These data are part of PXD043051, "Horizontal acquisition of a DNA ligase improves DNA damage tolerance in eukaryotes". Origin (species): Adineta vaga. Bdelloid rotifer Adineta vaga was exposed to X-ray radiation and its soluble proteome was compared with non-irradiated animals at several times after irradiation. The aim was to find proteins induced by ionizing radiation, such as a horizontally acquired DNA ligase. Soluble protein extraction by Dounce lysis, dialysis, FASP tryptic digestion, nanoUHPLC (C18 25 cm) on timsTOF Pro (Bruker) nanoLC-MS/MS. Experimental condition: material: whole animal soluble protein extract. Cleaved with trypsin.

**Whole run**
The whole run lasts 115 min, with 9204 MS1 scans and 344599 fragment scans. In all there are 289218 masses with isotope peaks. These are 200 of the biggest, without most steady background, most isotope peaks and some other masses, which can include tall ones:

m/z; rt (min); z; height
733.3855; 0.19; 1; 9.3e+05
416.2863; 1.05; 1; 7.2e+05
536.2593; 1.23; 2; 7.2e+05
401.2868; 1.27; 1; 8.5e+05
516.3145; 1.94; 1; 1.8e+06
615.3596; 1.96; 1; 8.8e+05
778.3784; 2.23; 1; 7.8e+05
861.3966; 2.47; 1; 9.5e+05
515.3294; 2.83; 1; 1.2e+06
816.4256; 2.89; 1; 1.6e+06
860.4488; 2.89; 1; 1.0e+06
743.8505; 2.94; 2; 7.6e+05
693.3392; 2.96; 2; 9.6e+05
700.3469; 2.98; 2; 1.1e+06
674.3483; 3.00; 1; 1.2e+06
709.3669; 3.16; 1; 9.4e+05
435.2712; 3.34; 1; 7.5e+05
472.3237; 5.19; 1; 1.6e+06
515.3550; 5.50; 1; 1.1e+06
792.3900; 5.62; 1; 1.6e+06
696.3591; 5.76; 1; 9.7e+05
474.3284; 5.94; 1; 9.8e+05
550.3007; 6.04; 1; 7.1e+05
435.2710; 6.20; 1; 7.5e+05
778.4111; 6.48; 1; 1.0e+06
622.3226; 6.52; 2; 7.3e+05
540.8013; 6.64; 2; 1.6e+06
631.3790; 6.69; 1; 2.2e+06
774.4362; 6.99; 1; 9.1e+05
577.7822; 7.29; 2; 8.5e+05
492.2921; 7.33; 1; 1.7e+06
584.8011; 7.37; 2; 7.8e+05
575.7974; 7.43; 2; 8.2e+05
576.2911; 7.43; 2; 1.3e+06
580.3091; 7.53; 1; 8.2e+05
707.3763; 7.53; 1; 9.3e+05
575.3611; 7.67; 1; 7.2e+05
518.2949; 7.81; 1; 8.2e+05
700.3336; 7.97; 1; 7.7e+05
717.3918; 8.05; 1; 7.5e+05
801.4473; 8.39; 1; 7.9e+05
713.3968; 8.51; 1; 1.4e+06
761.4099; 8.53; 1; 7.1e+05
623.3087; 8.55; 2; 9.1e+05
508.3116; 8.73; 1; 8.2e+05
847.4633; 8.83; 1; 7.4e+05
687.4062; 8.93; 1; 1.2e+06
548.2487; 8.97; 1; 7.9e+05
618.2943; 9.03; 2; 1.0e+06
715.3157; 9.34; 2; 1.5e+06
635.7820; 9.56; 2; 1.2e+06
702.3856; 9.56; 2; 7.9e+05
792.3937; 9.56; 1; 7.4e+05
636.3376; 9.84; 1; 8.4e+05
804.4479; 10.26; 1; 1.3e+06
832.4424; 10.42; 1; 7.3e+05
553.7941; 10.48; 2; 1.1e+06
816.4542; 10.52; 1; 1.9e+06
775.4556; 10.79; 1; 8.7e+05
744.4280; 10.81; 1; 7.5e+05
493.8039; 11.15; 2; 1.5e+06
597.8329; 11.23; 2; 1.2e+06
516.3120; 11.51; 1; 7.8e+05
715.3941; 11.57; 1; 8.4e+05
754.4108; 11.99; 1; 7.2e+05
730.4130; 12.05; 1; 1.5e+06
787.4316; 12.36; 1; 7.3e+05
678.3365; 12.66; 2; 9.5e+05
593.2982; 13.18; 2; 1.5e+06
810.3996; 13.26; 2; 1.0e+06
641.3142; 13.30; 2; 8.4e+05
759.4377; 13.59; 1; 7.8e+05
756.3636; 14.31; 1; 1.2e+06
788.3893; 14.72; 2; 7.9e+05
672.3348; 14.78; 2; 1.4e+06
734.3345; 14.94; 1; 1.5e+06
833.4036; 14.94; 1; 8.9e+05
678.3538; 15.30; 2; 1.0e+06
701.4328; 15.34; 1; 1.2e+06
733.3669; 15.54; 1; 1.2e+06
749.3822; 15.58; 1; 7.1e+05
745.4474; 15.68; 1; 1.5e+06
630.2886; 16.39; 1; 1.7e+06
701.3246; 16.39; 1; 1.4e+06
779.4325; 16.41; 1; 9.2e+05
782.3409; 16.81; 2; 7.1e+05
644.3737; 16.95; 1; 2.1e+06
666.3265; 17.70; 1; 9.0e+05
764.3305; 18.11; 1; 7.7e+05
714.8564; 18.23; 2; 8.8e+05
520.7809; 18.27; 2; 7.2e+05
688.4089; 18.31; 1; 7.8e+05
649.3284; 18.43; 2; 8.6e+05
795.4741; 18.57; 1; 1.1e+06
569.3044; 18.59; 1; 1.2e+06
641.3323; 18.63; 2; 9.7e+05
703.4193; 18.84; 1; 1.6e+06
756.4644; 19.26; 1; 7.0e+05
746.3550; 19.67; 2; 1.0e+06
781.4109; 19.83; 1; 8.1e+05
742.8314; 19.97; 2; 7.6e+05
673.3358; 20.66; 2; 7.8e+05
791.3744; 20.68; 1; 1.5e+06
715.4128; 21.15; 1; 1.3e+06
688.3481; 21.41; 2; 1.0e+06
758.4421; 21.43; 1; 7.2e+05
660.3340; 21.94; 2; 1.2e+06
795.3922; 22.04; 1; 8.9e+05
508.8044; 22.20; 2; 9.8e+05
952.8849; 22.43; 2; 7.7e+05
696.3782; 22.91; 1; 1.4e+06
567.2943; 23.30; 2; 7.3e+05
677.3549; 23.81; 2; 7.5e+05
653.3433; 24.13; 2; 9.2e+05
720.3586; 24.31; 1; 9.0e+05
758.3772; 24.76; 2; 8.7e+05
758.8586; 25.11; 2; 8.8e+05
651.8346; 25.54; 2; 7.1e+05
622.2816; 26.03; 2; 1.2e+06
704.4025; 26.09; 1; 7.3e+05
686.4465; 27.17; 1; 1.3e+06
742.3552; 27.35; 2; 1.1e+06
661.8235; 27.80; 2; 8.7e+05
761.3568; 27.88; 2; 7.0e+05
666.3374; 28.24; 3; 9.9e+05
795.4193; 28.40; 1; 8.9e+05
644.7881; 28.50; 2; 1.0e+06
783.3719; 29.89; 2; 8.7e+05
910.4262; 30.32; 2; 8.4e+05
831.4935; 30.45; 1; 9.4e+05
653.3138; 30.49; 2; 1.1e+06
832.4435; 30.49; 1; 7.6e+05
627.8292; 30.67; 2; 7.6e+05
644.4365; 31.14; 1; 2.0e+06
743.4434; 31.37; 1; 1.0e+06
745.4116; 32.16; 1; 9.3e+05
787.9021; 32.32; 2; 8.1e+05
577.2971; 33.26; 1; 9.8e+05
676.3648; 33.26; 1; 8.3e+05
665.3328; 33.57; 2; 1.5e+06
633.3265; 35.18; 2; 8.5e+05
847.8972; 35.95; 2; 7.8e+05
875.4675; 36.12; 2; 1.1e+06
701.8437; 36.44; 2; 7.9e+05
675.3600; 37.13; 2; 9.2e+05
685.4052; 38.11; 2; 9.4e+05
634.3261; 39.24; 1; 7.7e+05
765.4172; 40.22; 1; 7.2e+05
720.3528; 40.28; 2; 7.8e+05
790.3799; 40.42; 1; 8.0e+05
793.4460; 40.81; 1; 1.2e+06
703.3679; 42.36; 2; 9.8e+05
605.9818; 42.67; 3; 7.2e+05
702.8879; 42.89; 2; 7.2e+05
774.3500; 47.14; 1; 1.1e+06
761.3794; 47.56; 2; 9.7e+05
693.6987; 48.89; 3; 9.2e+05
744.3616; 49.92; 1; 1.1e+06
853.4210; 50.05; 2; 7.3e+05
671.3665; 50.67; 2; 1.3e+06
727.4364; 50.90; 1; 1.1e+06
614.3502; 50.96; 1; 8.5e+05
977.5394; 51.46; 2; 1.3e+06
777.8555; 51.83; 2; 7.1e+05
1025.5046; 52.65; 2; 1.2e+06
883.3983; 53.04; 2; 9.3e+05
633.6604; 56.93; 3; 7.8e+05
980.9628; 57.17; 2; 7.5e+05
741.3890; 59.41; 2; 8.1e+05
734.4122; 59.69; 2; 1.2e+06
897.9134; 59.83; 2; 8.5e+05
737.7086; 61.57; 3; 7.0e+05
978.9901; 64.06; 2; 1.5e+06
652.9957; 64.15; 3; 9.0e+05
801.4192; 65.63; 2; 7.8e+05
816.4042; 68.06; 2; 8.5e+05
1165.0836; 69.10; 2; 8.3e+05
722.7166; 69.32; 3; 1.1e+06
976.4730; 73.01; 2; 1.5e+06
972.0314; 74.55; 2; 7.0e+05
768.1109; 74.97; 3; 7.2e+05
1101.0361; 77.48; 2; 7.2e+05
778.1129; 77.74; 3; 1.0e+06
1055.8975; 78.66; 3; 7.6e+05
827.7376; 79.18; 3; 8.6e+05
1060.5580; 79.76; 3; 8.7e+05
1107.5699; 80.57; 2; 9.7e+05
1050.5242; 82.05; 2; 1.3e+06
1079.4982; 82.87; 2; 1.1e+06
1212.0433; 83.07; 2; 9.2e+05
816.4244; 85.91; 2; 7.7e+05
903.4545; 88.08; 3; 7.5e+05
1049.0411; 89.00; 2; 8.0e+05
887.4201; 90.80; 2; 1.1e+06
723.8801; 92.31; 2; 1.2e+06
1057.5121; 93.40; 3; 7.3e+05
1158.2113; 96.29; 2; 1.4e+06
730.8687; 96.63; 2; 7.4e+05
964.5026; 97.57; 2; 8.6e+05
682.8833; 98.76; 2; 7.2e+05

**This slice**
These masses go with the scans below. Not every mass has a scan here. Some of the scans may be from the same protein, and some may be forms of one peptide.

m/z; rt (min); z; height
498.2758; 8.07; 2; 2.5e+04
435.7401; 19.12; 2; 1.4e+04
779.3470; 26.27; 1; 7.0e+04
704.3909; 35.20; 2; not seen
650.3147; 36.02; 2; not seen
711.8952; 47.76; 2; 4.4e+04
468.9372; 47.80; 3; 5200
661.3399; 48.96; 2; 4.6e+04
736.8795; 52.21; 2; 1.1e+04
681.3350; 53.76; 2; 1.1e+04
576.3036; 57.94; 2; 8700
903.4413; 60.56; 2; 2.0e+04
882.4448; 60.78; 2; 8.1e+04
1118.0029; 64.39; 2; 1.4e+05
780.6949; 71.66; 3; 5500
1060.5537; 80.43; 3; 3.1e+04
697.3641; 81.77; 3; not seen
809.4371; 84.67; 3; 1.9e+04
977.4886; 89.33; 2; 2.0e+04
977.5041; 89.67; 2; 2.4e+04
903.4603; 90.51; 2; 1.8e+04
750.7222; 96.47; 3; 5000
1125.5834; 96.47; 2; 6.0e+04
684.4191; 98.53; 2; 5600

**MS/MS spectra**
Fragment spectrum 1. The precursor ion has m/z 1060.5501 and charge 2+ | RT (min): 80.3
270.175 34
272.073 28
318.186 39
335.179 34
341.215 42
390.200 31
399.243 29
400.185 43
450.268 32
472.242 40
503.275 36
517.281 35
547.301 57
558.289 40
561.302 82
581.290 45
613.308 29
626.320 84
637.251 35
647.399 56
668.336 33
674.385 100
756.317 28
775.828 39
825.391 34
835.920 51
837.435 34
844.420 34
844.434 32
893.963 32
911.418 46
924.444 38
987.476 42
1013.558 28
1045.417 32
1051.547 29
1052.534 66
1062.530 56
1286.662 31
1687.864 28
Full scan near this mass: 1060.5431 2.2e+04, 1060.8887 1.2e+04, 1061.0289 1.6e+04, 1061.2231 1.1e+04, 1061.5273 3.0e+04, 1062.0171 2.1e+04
Marked peaks: [(626.320, "y5"), (1286.662, "y11"), (1687.864, "y14 +QLC[Carbamidomethyl]"), (844.420, "y14++"), (893.963, "y15++ +V"), (561.302, "b5"), (674.385, "b6 +L"), (987.476, "b17++"), (472.242, "y4-NH3"), (835.920, "y14-NH3++"), (1051.547, "precursor-H2O++"), (341.215, "int(IVQ)")]
Suggested sequence: YGIVQLC[Carbamidomethyl]EGLTFLHNEVK
P(correct): 0.90
Source protein: Protein kinase domain-containing protein (EDS130_LOCUS6846, A0A814JCX6, Adineta ricciae)

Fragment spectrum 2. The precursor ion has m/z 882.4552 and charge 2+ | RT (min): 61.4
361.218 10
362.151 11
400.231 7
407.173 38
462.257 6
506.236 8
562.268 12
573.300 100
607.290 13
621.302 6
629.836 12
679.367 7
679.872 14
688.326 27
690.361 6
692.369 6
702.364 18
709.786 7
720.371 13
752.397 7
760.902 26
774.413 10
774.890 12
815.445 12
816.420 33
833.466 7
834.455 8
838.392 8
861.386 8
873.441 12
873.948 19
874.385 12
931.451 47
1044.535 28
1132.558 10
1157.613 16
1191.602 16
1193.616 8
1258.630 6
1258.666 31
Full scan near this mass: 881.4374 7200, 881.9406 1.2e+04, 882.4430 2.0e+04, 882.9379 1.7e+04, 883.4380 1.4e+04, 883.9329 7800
Marked peaks: [(361.218, "y3 +SVR"), (573.300, "y5 +PD"), (688.326, "y6 +D"), (816.420, "y7 +K"), (931.451, "y8 +D"), (1044.535, "y9 +I"), (1157.613, "y10 +L"), (1258.666, "y11 +T"), (629.836, "y11++"), (679.367, "y12++ +V"), (760.902, "y13++ +Y"), (407.173, "b3 +GWY"), (506.236, "b4 +V"), (607.290, "b5 +T"), (720.371, "b6 +L"), (833.466, "b7 +I"), (1191.602, "b10 +DKD"), (752.397, "y13-NH3++"), (702.364, "b6-H2O"), (815.445, "b7-H2O"), (873.441, "precursor-H2O++"), (873.948, "precursor-NH3++")]
Suggested sequence: GWYVTLIDKDPDSVR
P(correct): 0.99
Source protein: C2H2-type domain-containing protein (EDS130_LOCUS27797, A0A814ZSL6, Adineta ricciae)

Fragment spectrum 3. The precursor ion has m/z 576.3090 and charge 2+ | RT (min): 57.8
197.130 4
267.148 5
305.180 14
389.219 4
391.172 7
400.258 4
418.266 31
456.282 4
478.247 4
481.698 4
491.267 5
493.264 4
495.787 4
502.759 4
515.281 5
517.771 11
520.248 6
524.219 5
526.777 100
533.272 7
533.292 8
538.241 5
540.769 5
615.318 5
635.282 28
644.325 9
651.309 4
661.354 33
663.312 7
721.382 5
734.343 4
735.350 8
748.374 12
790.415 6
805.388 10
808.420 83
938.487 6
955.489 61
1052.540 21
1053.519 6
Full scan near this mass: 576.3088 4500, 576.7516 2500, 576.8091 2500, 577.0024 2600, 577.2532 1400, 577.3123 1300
Marked peaks: none made
Suggested sequence: no reliable match

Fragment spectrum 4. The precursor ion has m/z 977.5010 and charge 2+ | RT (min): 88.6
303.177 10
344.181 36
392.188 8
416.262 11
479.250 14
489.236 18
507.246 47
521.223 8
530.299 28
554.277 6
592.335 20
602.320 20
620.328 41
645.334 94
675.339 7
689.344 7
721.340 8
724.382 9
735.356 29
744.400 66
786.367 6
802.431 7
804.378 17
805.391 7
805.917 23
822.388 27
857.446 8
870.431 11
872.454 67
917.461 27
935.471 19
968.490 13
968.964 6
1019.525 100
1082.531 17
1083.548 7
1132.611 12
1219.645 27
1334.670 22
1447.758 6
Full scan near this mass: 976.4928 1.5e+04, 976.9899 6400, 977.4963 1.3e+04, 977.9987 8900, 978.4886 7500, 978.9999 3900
Marked peaks: [(303.177, "y2 +QR"), (416.262, "y3 +L"), (530.299, "y4 +N"), (645.334, "y5 +D"), (744.400, "y6 +V"), (872.454, "y7 +Q"), (1019.525, "y8 +F"), (1132.611, "y9 +L"), (1219.645, "y10 +S"), (1334.670, "y11 +D"), (1447.758, "y12 +L"), (724.382, "y12++"), (805.917, "y13++ +Y"), (870.431, "y14++ +E"), (344.181, "b3 +TLE"), (507.246, "b4 +Y"), (620.328, "b5 +L"), (735.356, "b6 +D"), (822.388, "b7 +S"), (935.471, "b8 +L"), (1082.531, "b9 +F"), (489.236, "b4-H2O"), (602.320, "b5-H2O"), (804.378, "b7-H2O"), (917.461, "b8-H2O"), (479.250, "a4"), (592.335, "a5"), (968.490, "precursor-H2O++"), (521.223, "int(EYLD)")]
Suggested sequence: TLEYLDSLFQVDNLQR
P(correct): 0.50
Not ruled out: TLEYLDSLFQVDNIQR - 0.50
Mass alone cannot separate the I and L versions.
Source protein: Protein kinase domain-containing protein (EDS130_LOCUS6846, A0A814JCX6, Adineta ricciae)

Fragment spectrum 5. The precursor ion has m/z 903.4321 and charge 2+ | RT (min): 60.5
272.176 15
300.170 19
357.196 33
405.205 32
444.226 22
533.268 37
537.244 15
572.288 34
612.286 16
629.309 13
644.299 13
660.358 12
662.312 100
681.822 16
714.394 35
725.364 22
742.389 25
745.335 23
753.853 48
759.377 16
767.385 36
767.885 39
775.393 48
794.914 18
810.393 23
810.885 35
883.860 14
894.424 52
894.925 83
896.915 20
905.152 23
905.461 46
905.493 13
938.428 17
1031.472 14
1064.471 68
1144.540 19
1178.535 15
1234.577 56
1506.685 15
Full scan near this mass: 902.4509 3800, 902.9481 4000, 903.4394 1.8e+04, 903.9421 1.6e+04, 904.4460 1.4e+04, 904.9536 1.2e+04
Marked peaks: [(405.205, "y3 +TER"), (533.268, "y4 +Q"), (662.312, "y5 +E"), (775.393, "y6 +I"), (1064.471, "y8 +C[Carbamidomethyl]E"), (1234.577, "y10 +GL"), (681.822, "y11++ +Q"), (1506.685, "y13 +GS"), (753.853, "y13++"), (810.393, "y14++ +L"), (300.170, "b2 +WL"), (357.196, "b3 +G"), (444.226, "b4 +S"), (572.288, "b5 +Q"), (629.309, "b6 +G"), (742.389, "b7 +L"), (1031.472, "b9 +C[Carbamidomethyl]E"), (1144.540, "b10 +I"), (644.299, "y5-H2O"), (745.335, "y13-NH3++"), (612.286, "b6-NH3"), (725.364, "b7-NH3"), (272.176, "a2"), (714.394, "a7"), (894.424, "precursor-H2O++"), (894.925, "precursor-NH3++")]
Suggested sequence: WLGSQGLC[Carbamidomethyl]EIEQTER
P(correct): 0.99
Source protein: C2H2-type domain-containing protein (EDS130_LOCUS27797, A0A814ZSL6, Adineta ricciae)

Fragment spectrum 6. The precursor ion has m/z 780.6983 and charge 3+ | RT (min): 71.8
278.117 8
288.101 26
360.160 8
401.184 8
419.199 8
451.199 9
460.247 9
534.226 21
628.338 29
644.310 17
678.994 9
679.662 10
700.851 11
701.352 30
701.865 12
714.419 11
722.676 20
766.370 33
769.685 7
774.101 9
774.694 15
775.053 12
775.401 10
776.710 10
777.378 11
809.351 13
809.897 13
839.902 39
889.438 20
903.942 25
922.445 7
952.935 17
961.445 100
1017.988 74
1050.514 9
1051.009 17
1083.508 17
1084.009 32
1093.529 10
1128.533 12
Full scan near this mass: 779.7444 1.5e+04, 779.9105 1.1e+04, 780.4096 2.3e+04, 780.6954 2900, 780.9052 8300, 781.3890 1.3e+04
Marked peaks: [(460.247, "y4"), (775.401, "y7 +SEV"), (889.438, "y8 +N"), (1093.529, "y10 +GF"), (644.310, "y12++ +GH"), (700.851, "y13++ +L"), (766.370, "y14++ +M"), (839.902, "y15++ +F"), (903.942, "y16++ +Q"), (961.445, "y17++ +D"), (1017.988, "y18++ +I"), (678.994, "y18+++"), (1083.508, "y19++ +M"), (722.676, "y19+++"), (419.199, "b4"), (534.226, "b5 +D"), (809.351, "b7 +QF"), (952.935, "y17-NH3++"), (288.101, "b3-H2O"), (401.184, "b4-H2O"), (278.117, "a3"), (774.694, "precursor-H2O+++"), (360.160, "int(MID)"), (1084.009, "y19++ isotope")]
Suggested sequence: SSMIDQFMLGHGFNSEVAQNK
P(correct): 0.99
Source protein: Protein kinase domain-containing protein (EDS130_LOCUS6846, A0A814JCX6, Adineta ricciae)

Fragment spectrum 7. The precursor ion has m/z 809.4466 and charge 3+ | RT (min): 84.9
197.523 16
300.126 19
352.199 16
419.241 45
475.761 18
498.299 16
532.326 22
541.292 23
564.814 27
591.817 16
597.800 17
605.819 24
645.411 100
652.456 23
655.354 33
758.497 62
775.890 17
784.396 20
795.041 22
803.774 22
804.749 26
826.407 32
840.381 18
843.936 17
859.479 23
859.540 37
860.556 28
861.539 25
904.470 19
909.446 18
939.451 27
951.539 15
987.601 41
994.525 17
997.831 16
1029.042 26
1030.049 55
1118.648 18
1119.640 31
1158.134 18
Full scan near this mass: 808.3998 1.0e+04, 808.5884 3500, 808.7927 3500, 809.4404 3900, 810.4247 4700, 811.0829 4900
Marked peaks: [(419.241, "y3 +LMR"), (532.326, "y4 +I"), (645.411, "y5 +L"), (758.497, "y6 +L"), (859.540, "y7 +T"), (987.601, "y8 +Q"), (1118.648, "y9 +M"), (1029.042, "y20++"), (994.525, "b10"), (541.292, "b11++ +S"), (784.396, "b16++"), (775.890, "b16-NH3++"), (826.407, "b17-NH3++"), (803.774, "precursor-NH3+++")]
Suggested sequence: IQKPPQGSGTSGAVMQTLLILMR
P(correct): 0.90
Source protein: a variant or close relative of Protein kinase domain-containing protein (EDS130_LOCUS6846, A0A814JCX6, Adineta ricciae)

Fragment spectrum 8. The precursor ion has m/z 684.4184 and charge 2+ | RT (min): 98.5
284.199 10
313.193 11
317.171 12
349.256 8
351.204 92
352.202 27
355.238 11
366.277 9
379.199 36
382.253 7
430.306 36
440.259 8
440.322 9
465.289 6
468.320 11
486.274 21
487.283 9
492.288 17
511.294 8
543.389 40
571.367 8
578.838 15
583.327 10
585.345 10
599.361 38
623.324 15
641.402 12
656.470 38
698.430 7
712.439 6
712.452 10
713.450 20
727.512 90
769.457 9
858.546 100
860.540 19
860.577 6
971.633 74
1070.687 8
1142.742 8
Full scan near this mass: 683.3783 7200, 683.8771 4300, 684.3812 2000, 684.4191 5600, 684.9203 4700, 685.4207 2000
Marked peaks: [(430.306, "y4"), (543.389, "y5 +L"), (656.470, "y6 +I"), (727.512, "y7 +A"), (858.546, "y8 +M"), (971.633, "y9 +L"), (1070.687, "y10 +V"), (571.367, "y11++ +A"), (379.199, "b4-H2O"), (492.288, "b5-H2O"), (623.324, "b6-H2O"), (284.199, "int(AVL)"), (583.327, "int(PAVLMA)")]
Suggested sequence: EPAVLMAILGIIK
P(correct): 0.99
Source protein: Protein kinase domain-containing protein (EDS130_LOCUS6846, A0A814JCX6, Adineta ricciae)

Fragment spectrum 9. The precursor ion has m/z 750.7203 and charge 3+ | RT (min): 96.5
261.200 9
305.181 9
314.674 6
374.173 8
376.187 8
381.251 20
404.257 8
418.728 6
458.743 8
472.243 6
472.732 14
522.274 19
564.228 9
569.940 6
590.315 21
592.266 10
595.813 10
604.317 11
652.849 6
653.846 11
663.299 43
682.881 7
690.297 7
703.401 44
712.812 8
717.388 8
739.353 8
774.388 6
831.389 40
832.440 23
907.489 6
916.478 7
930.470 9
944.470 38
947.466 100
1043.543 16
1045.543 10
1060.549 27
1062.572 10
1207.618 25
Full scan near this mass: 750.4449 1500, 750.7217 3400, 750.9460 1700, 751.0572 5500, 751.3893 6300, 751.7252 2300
Marked peaks: [(305.181, "y3 +GTK"), (404.257, "y4 +V"), (590.315, "y6 +DA"), (703.401, "y7 +I"), (832.440, "y8 +E"), (947.466, "y9 +D"), (1060.549, "y10 +I"), (1207.618, "y11 +F"), (604.317, "y11++"), (653.846, "y12++ +V"), (592.266, "b5"), (663.299, "b6 +A"), (831.389, "b8 +PA"), (944.470, "b9 +I"), (1043.543, "b10 +V"), (522.274, "y10-NH3++"), (916.478, "a9"), (376.187, "int(FID)"), (381.251, "int(PAIV)")]
Suggested sequence: VAEEYAPAIVFIDEIDAVGTK
P(correct): 0.99
Source protein: AAA+ ATPase domain-containing protein (EDS130_LOCUS9107, A0A813RKB6, Adineta ricciae)

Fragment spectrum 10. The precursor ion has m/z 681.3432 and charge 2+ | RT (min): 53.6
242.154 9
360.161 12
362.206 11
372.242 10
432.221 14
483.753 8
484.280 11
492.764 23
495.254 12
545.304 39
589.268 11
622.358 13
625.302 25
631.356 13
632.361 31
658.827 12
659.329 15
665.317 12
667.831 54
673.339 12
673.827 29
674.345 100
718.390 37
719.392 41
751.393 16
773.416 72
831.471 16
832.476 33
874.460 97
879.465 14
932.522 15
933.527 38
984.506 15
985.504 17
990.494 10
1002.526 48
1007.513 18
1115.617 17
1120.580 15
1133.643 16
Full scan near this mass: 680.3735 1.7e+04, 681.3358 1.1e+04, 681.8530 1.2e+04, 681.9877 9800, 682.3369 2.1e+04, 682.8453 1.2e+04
Marked peaks: [(432.221, "y3 +EQR"), (545.304, "y4 +I"), (674.345, "y5 +E"), (773.416, "y6 +V"), (874.460, "y7 +T"), (1002.526, "y8 +Q"), (1115.617, "y9 +L"), (360.161, "b3 +DML"), (589.268, "b5 +QT"), (984.506, "y8-H2O"), (985.504, "y8-NH3"), (492.764, "y8-H2O++")]
Suggested sequence: DMLQTVEIEQR
P(correct): 0.99
Source protein: Protein kinase domain-containing protein (EDS130_LOCUS6846, A0A814JCX6, Adineta ricciae)

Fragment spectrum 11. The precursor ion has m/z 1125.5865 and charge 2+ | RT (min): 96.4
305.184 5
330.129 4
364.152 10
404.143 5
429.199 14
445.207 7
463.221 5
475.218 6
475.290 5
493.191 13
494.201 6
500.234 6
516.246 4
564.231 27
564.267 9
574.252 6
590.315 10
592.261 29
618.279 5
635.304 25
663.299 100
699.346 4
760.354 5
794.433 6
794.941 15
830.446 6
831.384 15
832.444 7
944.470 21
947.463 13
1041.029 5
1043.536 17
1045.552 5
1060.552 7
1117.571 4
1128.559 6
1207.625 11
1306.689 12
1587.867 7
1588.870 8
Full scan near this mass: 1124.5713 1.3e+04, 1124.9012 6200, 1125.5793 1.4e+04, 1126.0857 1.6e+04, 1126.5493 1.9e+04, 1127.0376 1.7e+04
The same neutral mass as scan 9, at another charge and at about the same time. The peaks in common include that scan's b9, b10, y3, y6, y8, y9, y10 and y11.
Marked peaks: [(305.184, "y3 +GTK"), (475.290, "y5 +AV"), (590.315, "y6 +D"), (832.444, "y8 +EI"), (947.463, "y9 +D"), (1060.552, "y10 +I"), (1207.625, "y11 +F"), (1306.689, "y12 +V"), (1587.867, "y15 +PAI"), (794.433, "y15++"), (429.199, "b4"), (592.261, "b5 +Y"), (663.299, "b6 +A"), (760.354, "b7 +P"), (831.384, "b8 +A"), (944.470, "b9 +I"), (1043.536, "b10 +V"), (574.252, "b5-H2O"), (564.267, "a5"), (635.304, "a6"), (330.129, "int(AEE)"), (364.152, "int(EYA)"), (493.191, "int(AEEY)"), (1588.870, "y15 isotope")]
Suggested sequence: VAEEYAPAIVFIDEIDAVGTK
P(correct): 0.99
Source protein: AAA+ ATPase domain-containing protein (EDS130_LOCUS9107, A0A813RKB6, Adineta ricciae)

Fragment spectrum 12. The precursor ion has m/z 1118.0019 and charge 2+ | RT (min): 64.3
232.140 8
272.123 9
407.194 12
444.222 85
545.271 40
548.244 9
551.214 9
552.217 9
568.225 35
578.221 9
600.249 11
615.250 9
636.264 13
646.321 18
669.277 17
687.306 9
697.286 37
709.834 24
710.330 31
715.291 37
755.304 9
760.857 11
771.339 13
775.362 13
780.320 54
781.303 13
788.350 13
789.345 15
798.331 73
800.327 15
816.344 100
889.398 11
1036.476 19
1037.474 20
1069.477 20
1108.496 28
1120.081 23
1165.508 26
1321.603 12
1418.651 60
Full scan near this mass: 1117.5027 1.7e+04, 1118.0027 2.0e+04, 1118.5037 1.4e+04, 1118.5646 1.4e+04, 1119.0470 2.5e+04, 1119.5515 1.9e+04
Marked peaks: [(232.140, "y2 +GR"), (444.222, "y4 +PD"), (545.271, "y5 +T"), (646.321, "y6 +T"), (775.362, "y7 +E"), (889.398, "y8 +N"), (1036.476, "y9 +F"), (1165.508, "y10 +E"), (1321.603, "y12 +GV"), (1418.651, "y13 +P"), (709.834, "y13++"), (568.225, "b5"), (715.291, "b6 +F"), (816.344, "b7 +T"), (1069.477, "b10 +PGV"), (272.123, "b3-H2O"), (697.286, "b6-H2O"), (798.331, "b7-H2O"), (788.350, "a7"), (1108.496, "precursor-H2O++"), (710.330, "y13++ isotope"), (1037.474, "y9 isotope")]
Suggested sequence: TTSYDFTPGVEFNETTPDGR isolated at M+1
P(correct): 0.90
Source protein: Lipocalin/cytosolic fatty-acid binding domain-containing protein (BJG266_LOCUS12914, A0A814CN89, Adineta steineri)

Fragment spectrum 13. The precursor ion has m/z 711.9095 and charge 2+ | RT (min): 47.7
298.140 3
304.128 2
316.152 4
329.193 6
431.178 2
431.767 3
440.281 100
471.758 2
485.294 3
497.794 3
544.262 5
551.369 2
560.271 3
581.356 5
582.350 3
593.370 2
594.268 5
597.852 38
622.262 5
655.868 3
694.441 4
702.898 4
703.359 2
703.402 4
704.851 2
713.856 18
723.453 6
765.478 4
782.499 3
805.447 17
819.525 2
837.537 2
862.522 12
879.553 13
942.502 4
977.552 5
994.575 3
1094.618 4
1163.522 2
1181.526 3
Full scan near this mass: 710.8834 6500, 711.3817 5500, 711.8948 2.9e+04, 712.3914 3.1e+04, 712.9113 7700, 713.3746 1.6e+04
Marked peaks: [(329.193, "y3 +PGR"), (485.294, "y4 +R"), (782.499, "y7 +ALI"), (879.553, "y8 +P"), (440.281, "y8++"), (994.575, "y9 +D"), (497.794, "y9++"), (597.852, "y11++ +SL"), (316.152, "b3 +IDS"), (544.262, "b5 +LD"), (1094.618, "b10"), (581.356, "y5-NH3"), (694.441, "y6-NH3"), (765.478, "y7-NH3"), (862.522, "y8-NH3"), (431.767, "y8-NH3++"), (977.552, "y9-NH3"), (298.140, "b3-H2O"), (702.898, "precursor-H2O++"), (703.402, "precursor-NH3++"), (431.178, "int(DSLD)"), (551.369, "int(PALIR)")]
Suggested sequence: IDSLDPALIRPGR
P(correct): 0.99
Source protein: AAA+ ATPase domain-containing protein (EDS130_LOCUS9107, A0A813RKB6, Adineta ricciae)

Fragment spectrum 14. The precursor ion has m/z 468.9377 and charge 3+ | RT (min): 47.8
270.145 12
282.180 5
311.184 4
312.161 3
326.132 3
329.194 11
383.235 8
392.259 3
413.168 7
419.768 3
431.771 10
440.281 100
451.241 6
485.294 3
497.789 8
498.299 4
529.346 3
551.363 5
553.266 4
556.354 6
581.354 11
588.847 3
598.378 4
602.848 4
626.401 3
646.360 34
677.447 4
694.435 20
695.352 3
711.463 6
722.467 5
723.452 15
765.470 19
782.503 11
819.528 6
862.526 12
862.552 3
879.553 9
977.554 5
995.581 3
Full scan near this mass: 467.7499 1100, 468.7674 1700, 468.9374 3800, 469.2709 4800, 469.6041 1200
Compared with scan 13, the neutral mass is about 18.01 Da lighter. The peaks in common include scan 13's y3, y4, y7, y8, y8++ and y9++. Moved by the same mass, divided by the ion's charge: scan 13's y11++ to 588.847.
Marked peaks: [(329.194, "y3 +PGR"), (485.294, "y4 +R"), (598.378, "y5 +I"), (711.463, "y6 +L"), (782.503, "y7 +A"), (879.553, "y8 +P"), (440.281, "y8++"), (497.789, "y9++ +D"), (588.847, "y11++ +S[Dehydrated]L"), (646.360, "y12++ +D"), (311.184, "y3-H2O"), (581.354, "y5-NH3"), (694.435, "y6-NH3"), (765.470, "y7-NH3"), (862.526, "y8-NH3"), (431.771, "y8-NH3++"), (977.554, "y9-NH3"), (270.145, "a3"), (282.180, "int(PAL)"), (413.168, "int(DS[Dehydrated]LD)")]
Suggested sequence: IDS[Dehydrated]LDPALIRPGR
P(correct): 0.85
Not ruled out: anything else - 0.15
Source protein: AAA+ ATPase domain-containing protein (EDS130_LOCUS9107, A0A813RKB6, Adineta ricciae)

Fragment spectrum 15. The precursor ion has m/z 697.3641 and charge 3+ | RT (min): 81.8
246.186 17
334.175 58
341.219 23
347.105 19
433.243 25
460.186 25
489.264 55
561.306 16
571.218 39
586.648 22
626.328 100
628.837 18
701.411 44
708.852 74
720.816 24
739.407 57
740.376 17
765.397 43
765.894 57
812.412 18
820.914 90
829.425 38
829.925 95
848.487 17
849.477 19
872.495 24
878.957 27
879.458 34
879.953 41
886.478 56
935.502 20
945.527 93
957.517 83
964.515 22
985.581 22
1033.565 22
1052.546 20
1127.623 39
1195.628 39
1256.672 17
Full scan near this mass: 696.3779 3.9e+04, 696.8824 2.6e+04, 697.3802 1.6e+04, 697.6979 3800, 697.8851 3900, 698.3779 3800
Marked peaks: [(246.186, "y2 +VK"), (489.264, "y4 +NE"), (626.328, "y5 +H"), (739.407, "y6 +L"), (886.478, "y7 +F"), (957.517, "y8 +A"), (1127.623, "y10 +GL"), (1256.672, "y11 +E"), (628.837, "y11++"), (708.852, "y12++ +C[Carbamidomethyl]"), (765.397, "y13++ +L"), (829.425, "y14++ +Q"), (878.957, "y15++ +V"), (935.502, "y16++ +I"), (334.175, "b3 +YGI"), (433.243, "b4 +V"), (561.306, "b5 +Q"), (820.914, "y14-NH3++"), (341.219, "int(IVQ)"), (347.105, "int(C[Carbamidomethyl]EG)"), (460.186, "int(LC[Carbamidomethyl]EG)"), (765.894, "y13++ isotope"), (879.458, "y15++ isotope"), (879.953, "y15++ 2nd isotope")]
Suggested sequence: YGIVQLC[Carbamidomethyl]EGLAFLHNEVK
P(correct): 0.99
Source protein: a variant or close relative of Protein kinase domain-containing protein (EDS130_LOCUS6846, A0A814JCX6, Adineta ricciae)

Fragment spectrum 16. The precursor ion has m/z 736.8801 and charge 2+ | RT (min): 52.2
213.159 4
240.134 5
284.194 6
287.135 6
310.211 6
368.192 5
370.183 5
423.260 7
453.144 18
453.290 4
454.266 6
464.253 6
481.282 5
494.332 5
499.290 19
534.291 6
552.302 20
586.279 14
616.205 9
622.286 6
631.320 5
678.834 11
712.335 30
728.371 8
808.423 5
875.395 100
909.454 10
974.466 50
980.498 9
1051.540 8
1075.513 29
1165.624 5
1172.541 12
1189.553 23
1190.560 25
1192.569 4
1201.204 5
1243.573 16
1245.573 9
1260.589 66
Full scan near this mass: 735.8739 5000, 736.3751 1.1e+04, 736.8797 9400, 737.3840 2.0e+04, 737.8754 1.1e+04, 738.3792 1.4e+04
Marked peaks: [(423.260, "y3 +YIK"), (552.302, "y4 +E"), (712.335, "y5 +C[Carbamidomethyl]"), (875.395, "y6 +Y"), (974.466, "y7 +V"), (1075.513, "y8 +T"), (1189.553, "y9 +N"), (1260.589, "y10 +A"), (213.159, "b2 +VL"), (284.194, "b3 +A"), (499.290, "b5 +NT"), (534.291, "y4-H2O"), (1172.541, "y9-NH3"), (586.279, "y9-H2O++"), (1243.573, "y10-NH3"), (622.286, "y10-NH3++"), (678.834, "y11-NH3++"), (481.282, "b5-H2O"), (287.135, "int(ANT)"), (453.144, "int(YC[Carbamidomethyl]E)"), (616.205, "int(YC[Carbamidomethyl]EY)"), (1190.560, "y9 isotope")]
Suggested sequence: VLANTVYC[Carbamidomethyl]EYIK
P(correct): 0.99
Source protein: C2H2-type domain-containing protein (EDS130_LOCUS27797, A0A814ZSL6, Adineta ricciae)

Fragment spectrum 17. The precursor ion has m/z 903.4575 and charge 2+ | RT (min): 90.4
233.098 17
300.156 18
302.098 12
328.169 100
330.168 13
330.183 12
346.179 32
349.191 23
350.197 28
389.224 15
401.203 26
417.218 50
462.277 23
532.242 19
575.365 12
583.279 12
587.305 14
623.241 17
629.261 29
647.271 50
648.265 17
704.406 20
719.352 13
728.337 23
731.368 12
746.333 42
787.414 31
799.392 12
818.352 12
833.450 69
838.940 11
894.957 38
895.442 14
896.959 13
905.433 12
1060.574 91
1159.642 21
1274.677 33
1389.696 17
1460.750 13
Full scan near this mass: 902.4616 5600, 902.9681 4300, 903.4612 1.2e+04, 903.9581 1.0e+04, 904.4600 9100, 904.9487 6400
Marked peaks: [(349.191, "y3 +MAK"), (462.277, "y4 +I"), (575.365, "y5 +L"), (704.406, "y6 +E"), (833.450, "y7 +E"), (1060.574, "y9 +NL"), (1159.642, "y10 +V"), (1274.677, "y11 +D"), (1389.696, "y12 +D"), (1460.750, "y13 +A"), (787.414, "y14++ +L"), (233.098, "b2 +MT"), (346.179, "b3 +L"), (417.218, "b4 +A"), (532.242, "b5 +D"), (647.271, "b6 +D"), (746.333, "b7 +V"), (328.169, "b3-H2O"), (629.261, "b6-H2O"), (728.337, "b7-H2O"), (389.224, "a4"), (894.957, "precursor-NH3++"), (300.156, "int(LAD)"), (302.098, "int(ADD)"), (401.203, "int(TLAD)")]
Suggested sequence: MTLADDVNLEELIMAK
P(correct): 0.99
Source protein: AAA+ ATPase domain-containing protein (EDS130_LOCUS9107, A0A813RKB6, Adineta ricciae)

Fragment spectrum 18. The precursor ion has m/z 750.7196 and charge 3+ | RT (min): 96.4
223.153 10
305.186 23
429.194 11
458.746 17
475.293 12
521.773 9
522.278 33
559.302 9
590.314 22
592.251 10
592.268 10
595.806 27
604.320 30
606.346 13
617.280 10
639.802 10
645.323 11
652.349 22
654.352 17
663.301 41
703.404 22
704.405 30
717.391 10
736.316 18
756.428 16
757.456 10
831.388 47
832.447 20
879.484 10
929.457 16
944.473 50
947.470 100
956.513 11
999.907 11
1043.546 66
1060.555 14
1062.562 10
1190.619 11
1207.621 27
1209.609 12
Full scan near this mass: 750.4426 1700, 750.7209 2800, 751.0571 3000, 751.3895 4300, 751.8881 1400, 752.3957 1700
Same precursor as scan 9 and at about the same time. The peaks in common include that scan's y3, y6, y7, y8, y9, y10, y11 and y11++.
Marked peaks: [(305.186, "y3 +GTK"), (475.293, "y5 +AV"), (590.314, "y6 +D"), (703.404, "y7 +I"), (832.447, "y8 +E"), (947.470, "y9 +D"), (1060.555, "y10 +I"), (1207.621, "y11 +F"), (604.320, "y11++"), (429.194, "b4"), (592.268, "b5 +Y"), (663.301, "b6 +A"), (831.388, "b8 +PA"), (944.473, "b9 +I"), (1043.546, "b10 +V"), (1190.619, "b11 +F"), (929.457, "y9-H2O"), (521.773, "y10-H2O++"), (595.806, "y11-NH3++"), (645.323, "y12-NH3++")]
Suggested sequence: VAEEYAPAIVFIDEIDAVGTK
P(correct): 0.99
Source protein: AAA+ ATPase domain-containing protein (EDS130_LOCUS9107, A0A813RKB6, Adineta ricciae)

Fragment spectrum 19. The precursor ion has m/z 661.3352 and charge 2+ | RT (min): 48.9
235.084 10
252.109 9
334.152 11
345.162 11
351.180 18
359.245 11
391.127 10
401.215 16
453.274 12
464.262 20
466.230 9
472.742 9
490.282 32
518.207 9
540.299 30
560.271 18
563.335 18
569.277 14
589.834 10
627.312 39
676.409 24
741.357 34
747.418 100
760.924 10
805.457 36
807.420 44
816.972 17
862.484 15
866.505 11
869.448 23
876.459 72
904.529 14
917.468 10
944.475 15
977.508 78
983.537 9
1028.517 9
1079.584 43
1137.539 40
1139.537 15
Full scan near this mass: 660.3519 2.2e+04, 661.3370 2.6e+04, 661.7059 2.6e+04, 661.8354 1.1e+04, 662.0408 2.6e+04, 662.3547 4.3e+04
Marked peaks: [(359.245, "y3 +ALR"), (490.282, "y4 +M"), (747.418, "y7 +SGL"), (876.459, "y8 +E"), (977.508, "y9 +T"), (1137.539, "y10 +C[Carbamidomethyl]"), (569.277, "y10++"), (345.162, "b3 +AIC[Carbamidomethyl]"), (560.271, "y10-H2O++"), (391.127, "int(C[Carbamidomethyl]TE)")]
Suggested sequence: AIC[Carbamidomethyl]TESGLMALR
P(correct): 0.99
Source protein: AAA+ ATPase domain-containing protein (EDS130_LOCUS9107, A0A813RKB6, Adineta ricciae)

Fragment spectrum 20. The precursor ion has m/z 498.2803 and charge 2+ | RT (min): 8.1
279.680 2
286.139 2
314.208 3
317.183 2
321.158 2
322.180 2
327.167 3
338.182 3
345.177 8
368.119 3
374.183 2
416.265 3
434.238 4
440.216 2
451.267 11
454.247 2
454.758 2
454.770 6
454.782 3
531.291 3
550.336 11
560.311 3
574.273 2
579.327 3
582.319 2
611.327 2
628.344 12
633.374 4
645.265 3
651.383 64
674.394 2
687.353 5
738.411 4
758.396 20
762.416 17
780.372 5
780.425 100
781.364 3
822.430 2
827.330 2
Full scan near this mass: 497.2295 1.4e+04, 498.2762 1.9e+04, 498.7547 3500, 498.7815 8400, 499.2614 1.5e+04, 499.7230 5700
Marked peaks: [(338.182, "y2 +YR"), (451.267, "y3 +L"), (550.336, "y4 +V"), (651.383, "y5 +T"), (780.425, "y6 +E"), (345.177, "b3 +SKE"), (321.158, "y2-NH3"), (434.238, "y3-NH3"), (633.374, "y5-H2O"), (762.416, "y6-H2O"), (327.167, "b3-H2O"), (317.183, "a3"), (314.208, "int(TVL)")]
Suggested sequence: SKETVLYR
P(correct): 0.99
Source protein: AAA+ ATPase domain-containing protein (EDS130_LOCUS9107, A0A813RKB6, Adineta ricciae)

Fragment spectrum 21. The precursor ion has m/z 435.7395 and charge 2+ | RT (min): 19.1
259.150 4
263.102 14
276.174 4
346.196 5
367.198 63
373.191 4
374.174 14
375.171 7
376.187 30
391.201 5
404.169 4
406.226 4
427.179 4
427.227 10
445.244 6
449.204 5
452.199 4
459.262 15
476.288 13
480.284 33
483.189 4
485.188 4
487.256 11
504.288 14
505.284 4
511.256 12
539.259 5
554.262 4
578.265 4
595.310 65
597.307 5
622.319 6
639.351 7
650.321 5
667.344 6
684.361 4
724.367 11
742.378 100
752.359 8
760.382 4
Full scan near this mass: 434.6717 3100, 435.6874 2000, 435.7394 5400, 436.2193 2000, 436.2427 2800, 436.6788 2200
Marked peaks: [(367.198, "y3 +YGK"), (480.284, "y4 +L"), (595.310, "y5 +D"), (742.378, "y6 +F"), (276.174, "b2 +KF"), (391.201, "b3 +D"), (504.288, "b4 +L"), (667.344, "b5 +Y"), (724.367, "b6 +G"), (373.191, "b3-H2O"), (374.174, "b3-NH3"), (487.256, "b4-NH3"), (650.321, "b5-NH3"), (476.288, "a4"), (639.351, "a5"), (427.227, "precursor-NH3++"), (263.102, "int(FD)"), (376.187, "int(FDL)"), (449.204, "int(DLYG)")]
Suggested sequence: KFDLYGK
P(correct): 0.99
Source protein: F-box domain-containing protein (OXD698_LOCUS16706, A0A818ZJY7, Adineta steineri)

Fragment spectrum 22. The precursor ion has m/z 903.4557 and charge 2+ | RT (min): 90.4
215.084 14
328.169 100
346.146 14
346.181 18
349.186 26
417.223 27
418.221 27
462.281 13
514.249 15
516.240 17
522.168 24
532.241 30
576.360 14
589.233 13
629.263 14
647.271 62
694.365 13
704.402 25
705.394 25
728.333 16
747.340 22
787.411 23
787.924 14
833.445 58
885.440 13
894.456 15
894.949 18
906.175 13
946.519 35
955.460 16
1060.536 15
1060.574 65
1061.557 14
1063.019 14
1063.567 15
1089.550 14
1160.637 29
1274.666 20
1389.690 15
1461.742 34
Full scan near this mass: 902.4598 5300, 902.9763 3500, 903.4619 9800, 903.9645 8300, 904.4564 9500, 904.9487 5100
Same precursor as scan 17 and at about the same time. Recurring here: scan 17's y3, y4, y6, y7, y9, y11, y12 and y14++.
Marked peaks: [(349.186, "y3 +MAK"), (462.281, "y4 +I"), (704.402, "y6 +EL"), (833.445, "y7 +E"), (946.519, "y8 +L"), (1060.574, "y9 +N"), (1274.666, "y11 +DV"), (1389.690, "y12 +D"), (787.411, "y14++ +LA"), (346.181, "b3 +MTL"), (417.223, "b4 +A"), (532.241, "b5 +D"), (647.271, "b6 +D"), (215.084, "b2-H2O"), (328.169, "b3-H2O"), (629.263, "b6-H2O"), (728.333, "b7-H2O"), (955.460, "b9-H2O"), (894.456, "precursor-H2O++"), (894.949, "precursor-NH3++")]
Suggested sequence: MTLADDVNLEELIMAK
P(correct): 0.99
Source protein: AAA+ ATPase domain-containing protein (EDS130_LOCUS9107, A0A813RKB6, Adineta ricciae)

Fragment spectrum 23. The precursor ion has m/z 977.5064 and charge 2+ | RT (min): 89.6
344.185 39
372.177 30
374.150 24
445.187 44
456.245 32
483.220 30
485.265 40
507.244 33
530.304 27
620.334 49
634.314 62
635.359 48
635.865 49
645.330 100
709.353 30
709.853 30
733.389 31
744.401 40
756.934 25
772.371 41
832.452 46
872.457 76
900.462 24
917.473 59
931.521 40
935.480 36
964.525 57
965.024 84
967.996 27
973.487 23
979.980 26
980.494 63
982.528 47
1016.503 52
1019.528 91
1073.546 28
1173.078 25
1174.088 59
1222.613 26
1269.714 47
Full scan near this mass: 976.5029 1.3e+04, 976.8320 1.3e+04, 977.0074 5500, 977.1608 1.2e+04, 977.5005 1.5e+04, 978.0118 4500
Marked peaks: [(530.304, "y4"), (645.330, "y5 +D"), (744.401, "y6 +V"), (872.457, "y7 +Q"), (1019.528, "y8 +F"), (344.185, "b3 +TLE"), (507.244, "b4 +Y"), (620.334, "b5 +L"), (935.480, "b8 +DSL"), (917.473, "b8-H2O")]
Suggested sequence: TLEYLDSLFQVDNLQR
P(correct): 0.50
Not ruled out: TLEYLDSLFQVDNIQR - 0.50
Mass alone cannot separate the I and L versions.
Source protein: Protein kinase domain-containing protein (EDS130_LOCUS6846, A0A814JCX6, Adineta ricciae)

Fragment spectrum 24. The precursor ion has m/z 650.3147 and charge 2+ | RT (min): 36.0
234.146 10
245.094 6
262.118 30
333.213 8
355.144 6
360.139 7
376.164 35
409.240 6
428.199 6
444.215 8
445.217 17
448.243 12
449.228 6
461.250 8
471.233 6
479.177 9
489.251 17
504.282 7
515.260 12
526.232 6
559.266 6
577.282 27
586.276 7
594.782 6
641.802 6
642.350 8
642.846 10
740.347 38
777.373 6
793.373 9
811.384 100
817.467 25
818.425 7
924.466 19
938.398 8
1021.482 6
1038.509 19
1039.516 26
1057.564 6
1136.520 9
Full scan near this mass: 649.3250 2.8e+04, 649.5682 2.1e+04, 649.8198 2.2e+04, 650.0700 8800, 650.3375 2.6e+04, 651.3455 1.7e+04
Marked peaks: [(234.146, "y2 +SK"), (333.213, "y3 +V"), (448.243, "y4 +D"), (577.282, "y5 +E"), (740.347, "y6 +Y"), (811.384, "y7 +A"), (924.466, "y8 +I"), (1038.509, "y9 +N"), (262.118, "b2 +FN"), (376.164, "b3 +N"), (489.251, "b4 +I"), (559.266, "y5-H2O"), (793.373, "y7-H2O"), (1021.482, "y9-NH3"), (245.094, "b2-NH3"), (471.233, "b4-H2O"), (461.250, "a4"), (641.802, "precursor-NH3++"), (479.177, "int(AYED)")]
Suggested sequence: FNNIAYEDVSK
P(correct): 0.99
Source protein: a variant or close relative of C2H2-type domain-containing protein (EDS130_LOCUS27797, A0A814ZSL6, Adineta ricciae)

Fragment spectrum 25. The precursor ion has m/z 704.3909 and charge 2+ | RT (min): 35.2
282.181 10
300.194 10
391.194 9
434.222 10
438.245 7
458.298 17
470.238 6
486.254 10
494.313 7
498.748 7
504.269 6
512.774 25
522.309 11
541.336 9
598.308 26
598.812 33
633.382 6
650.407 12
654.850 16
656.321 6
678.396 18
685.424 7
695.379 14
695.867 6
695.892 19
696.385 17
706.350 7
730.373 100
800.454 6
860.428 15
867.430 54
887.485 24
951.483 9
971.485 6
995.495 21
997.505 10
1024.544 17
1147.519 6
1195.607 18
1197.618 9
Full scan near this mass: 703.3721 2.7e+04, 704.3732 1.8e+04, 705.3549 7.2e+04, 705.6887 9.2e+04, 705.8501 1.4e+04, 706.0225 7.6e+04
Marked peaks: [(391.194, "y3 +ESR"), (730.373, "y6 +PLE"), (867.430, "y7 +H"), (434.222, "y7++"), (995.495, "y8 +Q"), (1195.607, "y10 +SL"), (598.308, "y10++"), (654.850, "y11++ +L"), (300.194, "b3 +VLS"), (541.336, "b5 +LQ"), (678.396, "b6 +H"), (282.181, "b3-H2O"), (695.379, "precursor-H2O++"), (695.867, "precursor-NH3++"), (598.812, "y10++ isotope")]
Suggested sequence: VLSLQHPLEESR
P(correct): 0.90
Source protein: Protein kinase domain-containing protein (EDS130_LOCUS6846, A0A814JCX6, Adineta ricciae)

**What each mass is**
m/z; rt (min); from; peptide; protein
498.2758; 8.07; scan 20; SKETVLYR; AAA+ ATPase domain-containing protein (A0A813RKB6)
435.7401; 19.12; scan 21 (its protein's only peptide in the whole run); KFDLYGK; F-box domain-containing protein (A0A818ZJY7) (rests on one peptide)
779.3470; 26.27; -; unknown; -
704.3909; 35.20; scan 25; VLSLQHPLEESR; Protein kinase domain-containing protein (A0A814JCX6)
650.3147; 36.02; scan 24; FNNIAYEDVSK; a variant or close relative of C2H2-type domain-containing protein (A0A814ZSL6)
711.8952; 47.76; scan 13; IDSLDPALIRPGR; AAA+ ATPase domain-containing protein (A0A813RKB6)
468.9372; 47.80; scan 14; IDS[Dehydrated]LDPALIRPGR; AAA+ ATPase domain-containing protein (A0A813RKB6)
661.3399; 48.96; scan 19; AIC[Carbamidomethyl]TESGLMALR; AAA+ ATPase domain-containing protein (A0A813RKB6)
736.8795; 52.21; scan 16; VLANTVYC[Carbamidomethyl]EYIK; C2H2-type domain-containing protein (A0A814ZSL6)
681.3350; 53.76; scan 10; DMLQTVEIEQR; Protein kinase domain-containing protein (A0A814JCX6)
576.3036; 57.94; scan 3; unknown; -
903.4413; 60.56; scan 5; WLGSQGLC[Carbamidomethyl]EIEQTER; C2H2-type domain-containing protein (A0A814ZSL6)
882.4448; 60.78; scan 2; GWYVTLIDKDPDSVR; C2H2-type domain-containing protein (A0A814ZSL6)
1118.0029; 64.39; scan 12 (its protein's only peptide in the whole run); TTSYDFTPGVEFNETTPDGR isolated at M+1; Lipocalin/cytosolic fatty-acid binding domain-containing protein (A0A814CN89) (rests on one peptide)
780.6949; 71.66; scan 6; SSMIDQFMLGHGFNSEVAQNK; Protein kinase domain-containing protein (A0A814JCX6)
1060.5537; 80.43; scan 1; YGIVQLC[Carbamidomethyl]EGLTFLHNEVK; Protein kinase domain-containing protein (A0A814JCX6)
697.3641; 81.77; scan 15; YGIVQLC[Carbamidomethyl]EGLAFLHNEVK; a variant or close relative of Protein kinase domain-containing protein (A0A814JCX6)
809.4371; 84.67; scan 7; IQKPPQGSGTSGAVMQTLLILMR; a variant or close relative of Protein kinase domain-containing protein (A0A814JCX6)
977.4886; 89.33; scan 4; TLEYLDSLFQVDNLQR (I or L uncertain); Protein kinase domain-containing protein (A0A814JCX6)
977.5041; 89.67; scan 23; TLEYLDSLFQVDNLQR (I or L uncertain); Protein kinase domain-containing protein (A0A814JCX6)
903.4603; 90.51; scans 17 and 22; MTLADDVNLEELIMAK; AAA+ ATPase domain-containing protein (A0A813RKB6)
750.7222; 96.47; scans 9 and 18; VAEEYAPAIVFIDEIDAVGTK; AAA+ ATPase domain-containing protein (A0A813RKB6)
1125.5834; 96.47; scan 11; VAEEYAPAIVFIDEIDAVGTK; AAA+ ATPase domain-containing protein (A0A813RKB6)
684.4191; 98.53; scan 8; EPAVLMAILGIIK; Protein kinase domain-containing protein (A0A814JCX6)

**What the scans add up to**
- Scans 1, 4, 6, 7, 8, 10, 15, 23 and 25: 8 peptides of Protein kinase domain-containing protein (EDS130_LOCUS6846, A0A814JCX6, Adineta ricciae) or of its close relatives.
- Scans 2, 5, 16 and 24: 4 peptides of C2H2-type domain-containing protein (EDS130_LOCUS27797, A0A814ZSL6, Adineta ricciae) or of its close relatives.
- Scans 9, 11, 13, 14, 17, 18, 19, 20 and 22: 5 peptides of AAA+ ATPase domain-containing protein (EDS130_LOCUS9107, A0A813RKB6, Adineta ricciae). These scans cover residues 271-291, 332-344, 370-385, 395-406 and 420-427 of its 438 residues.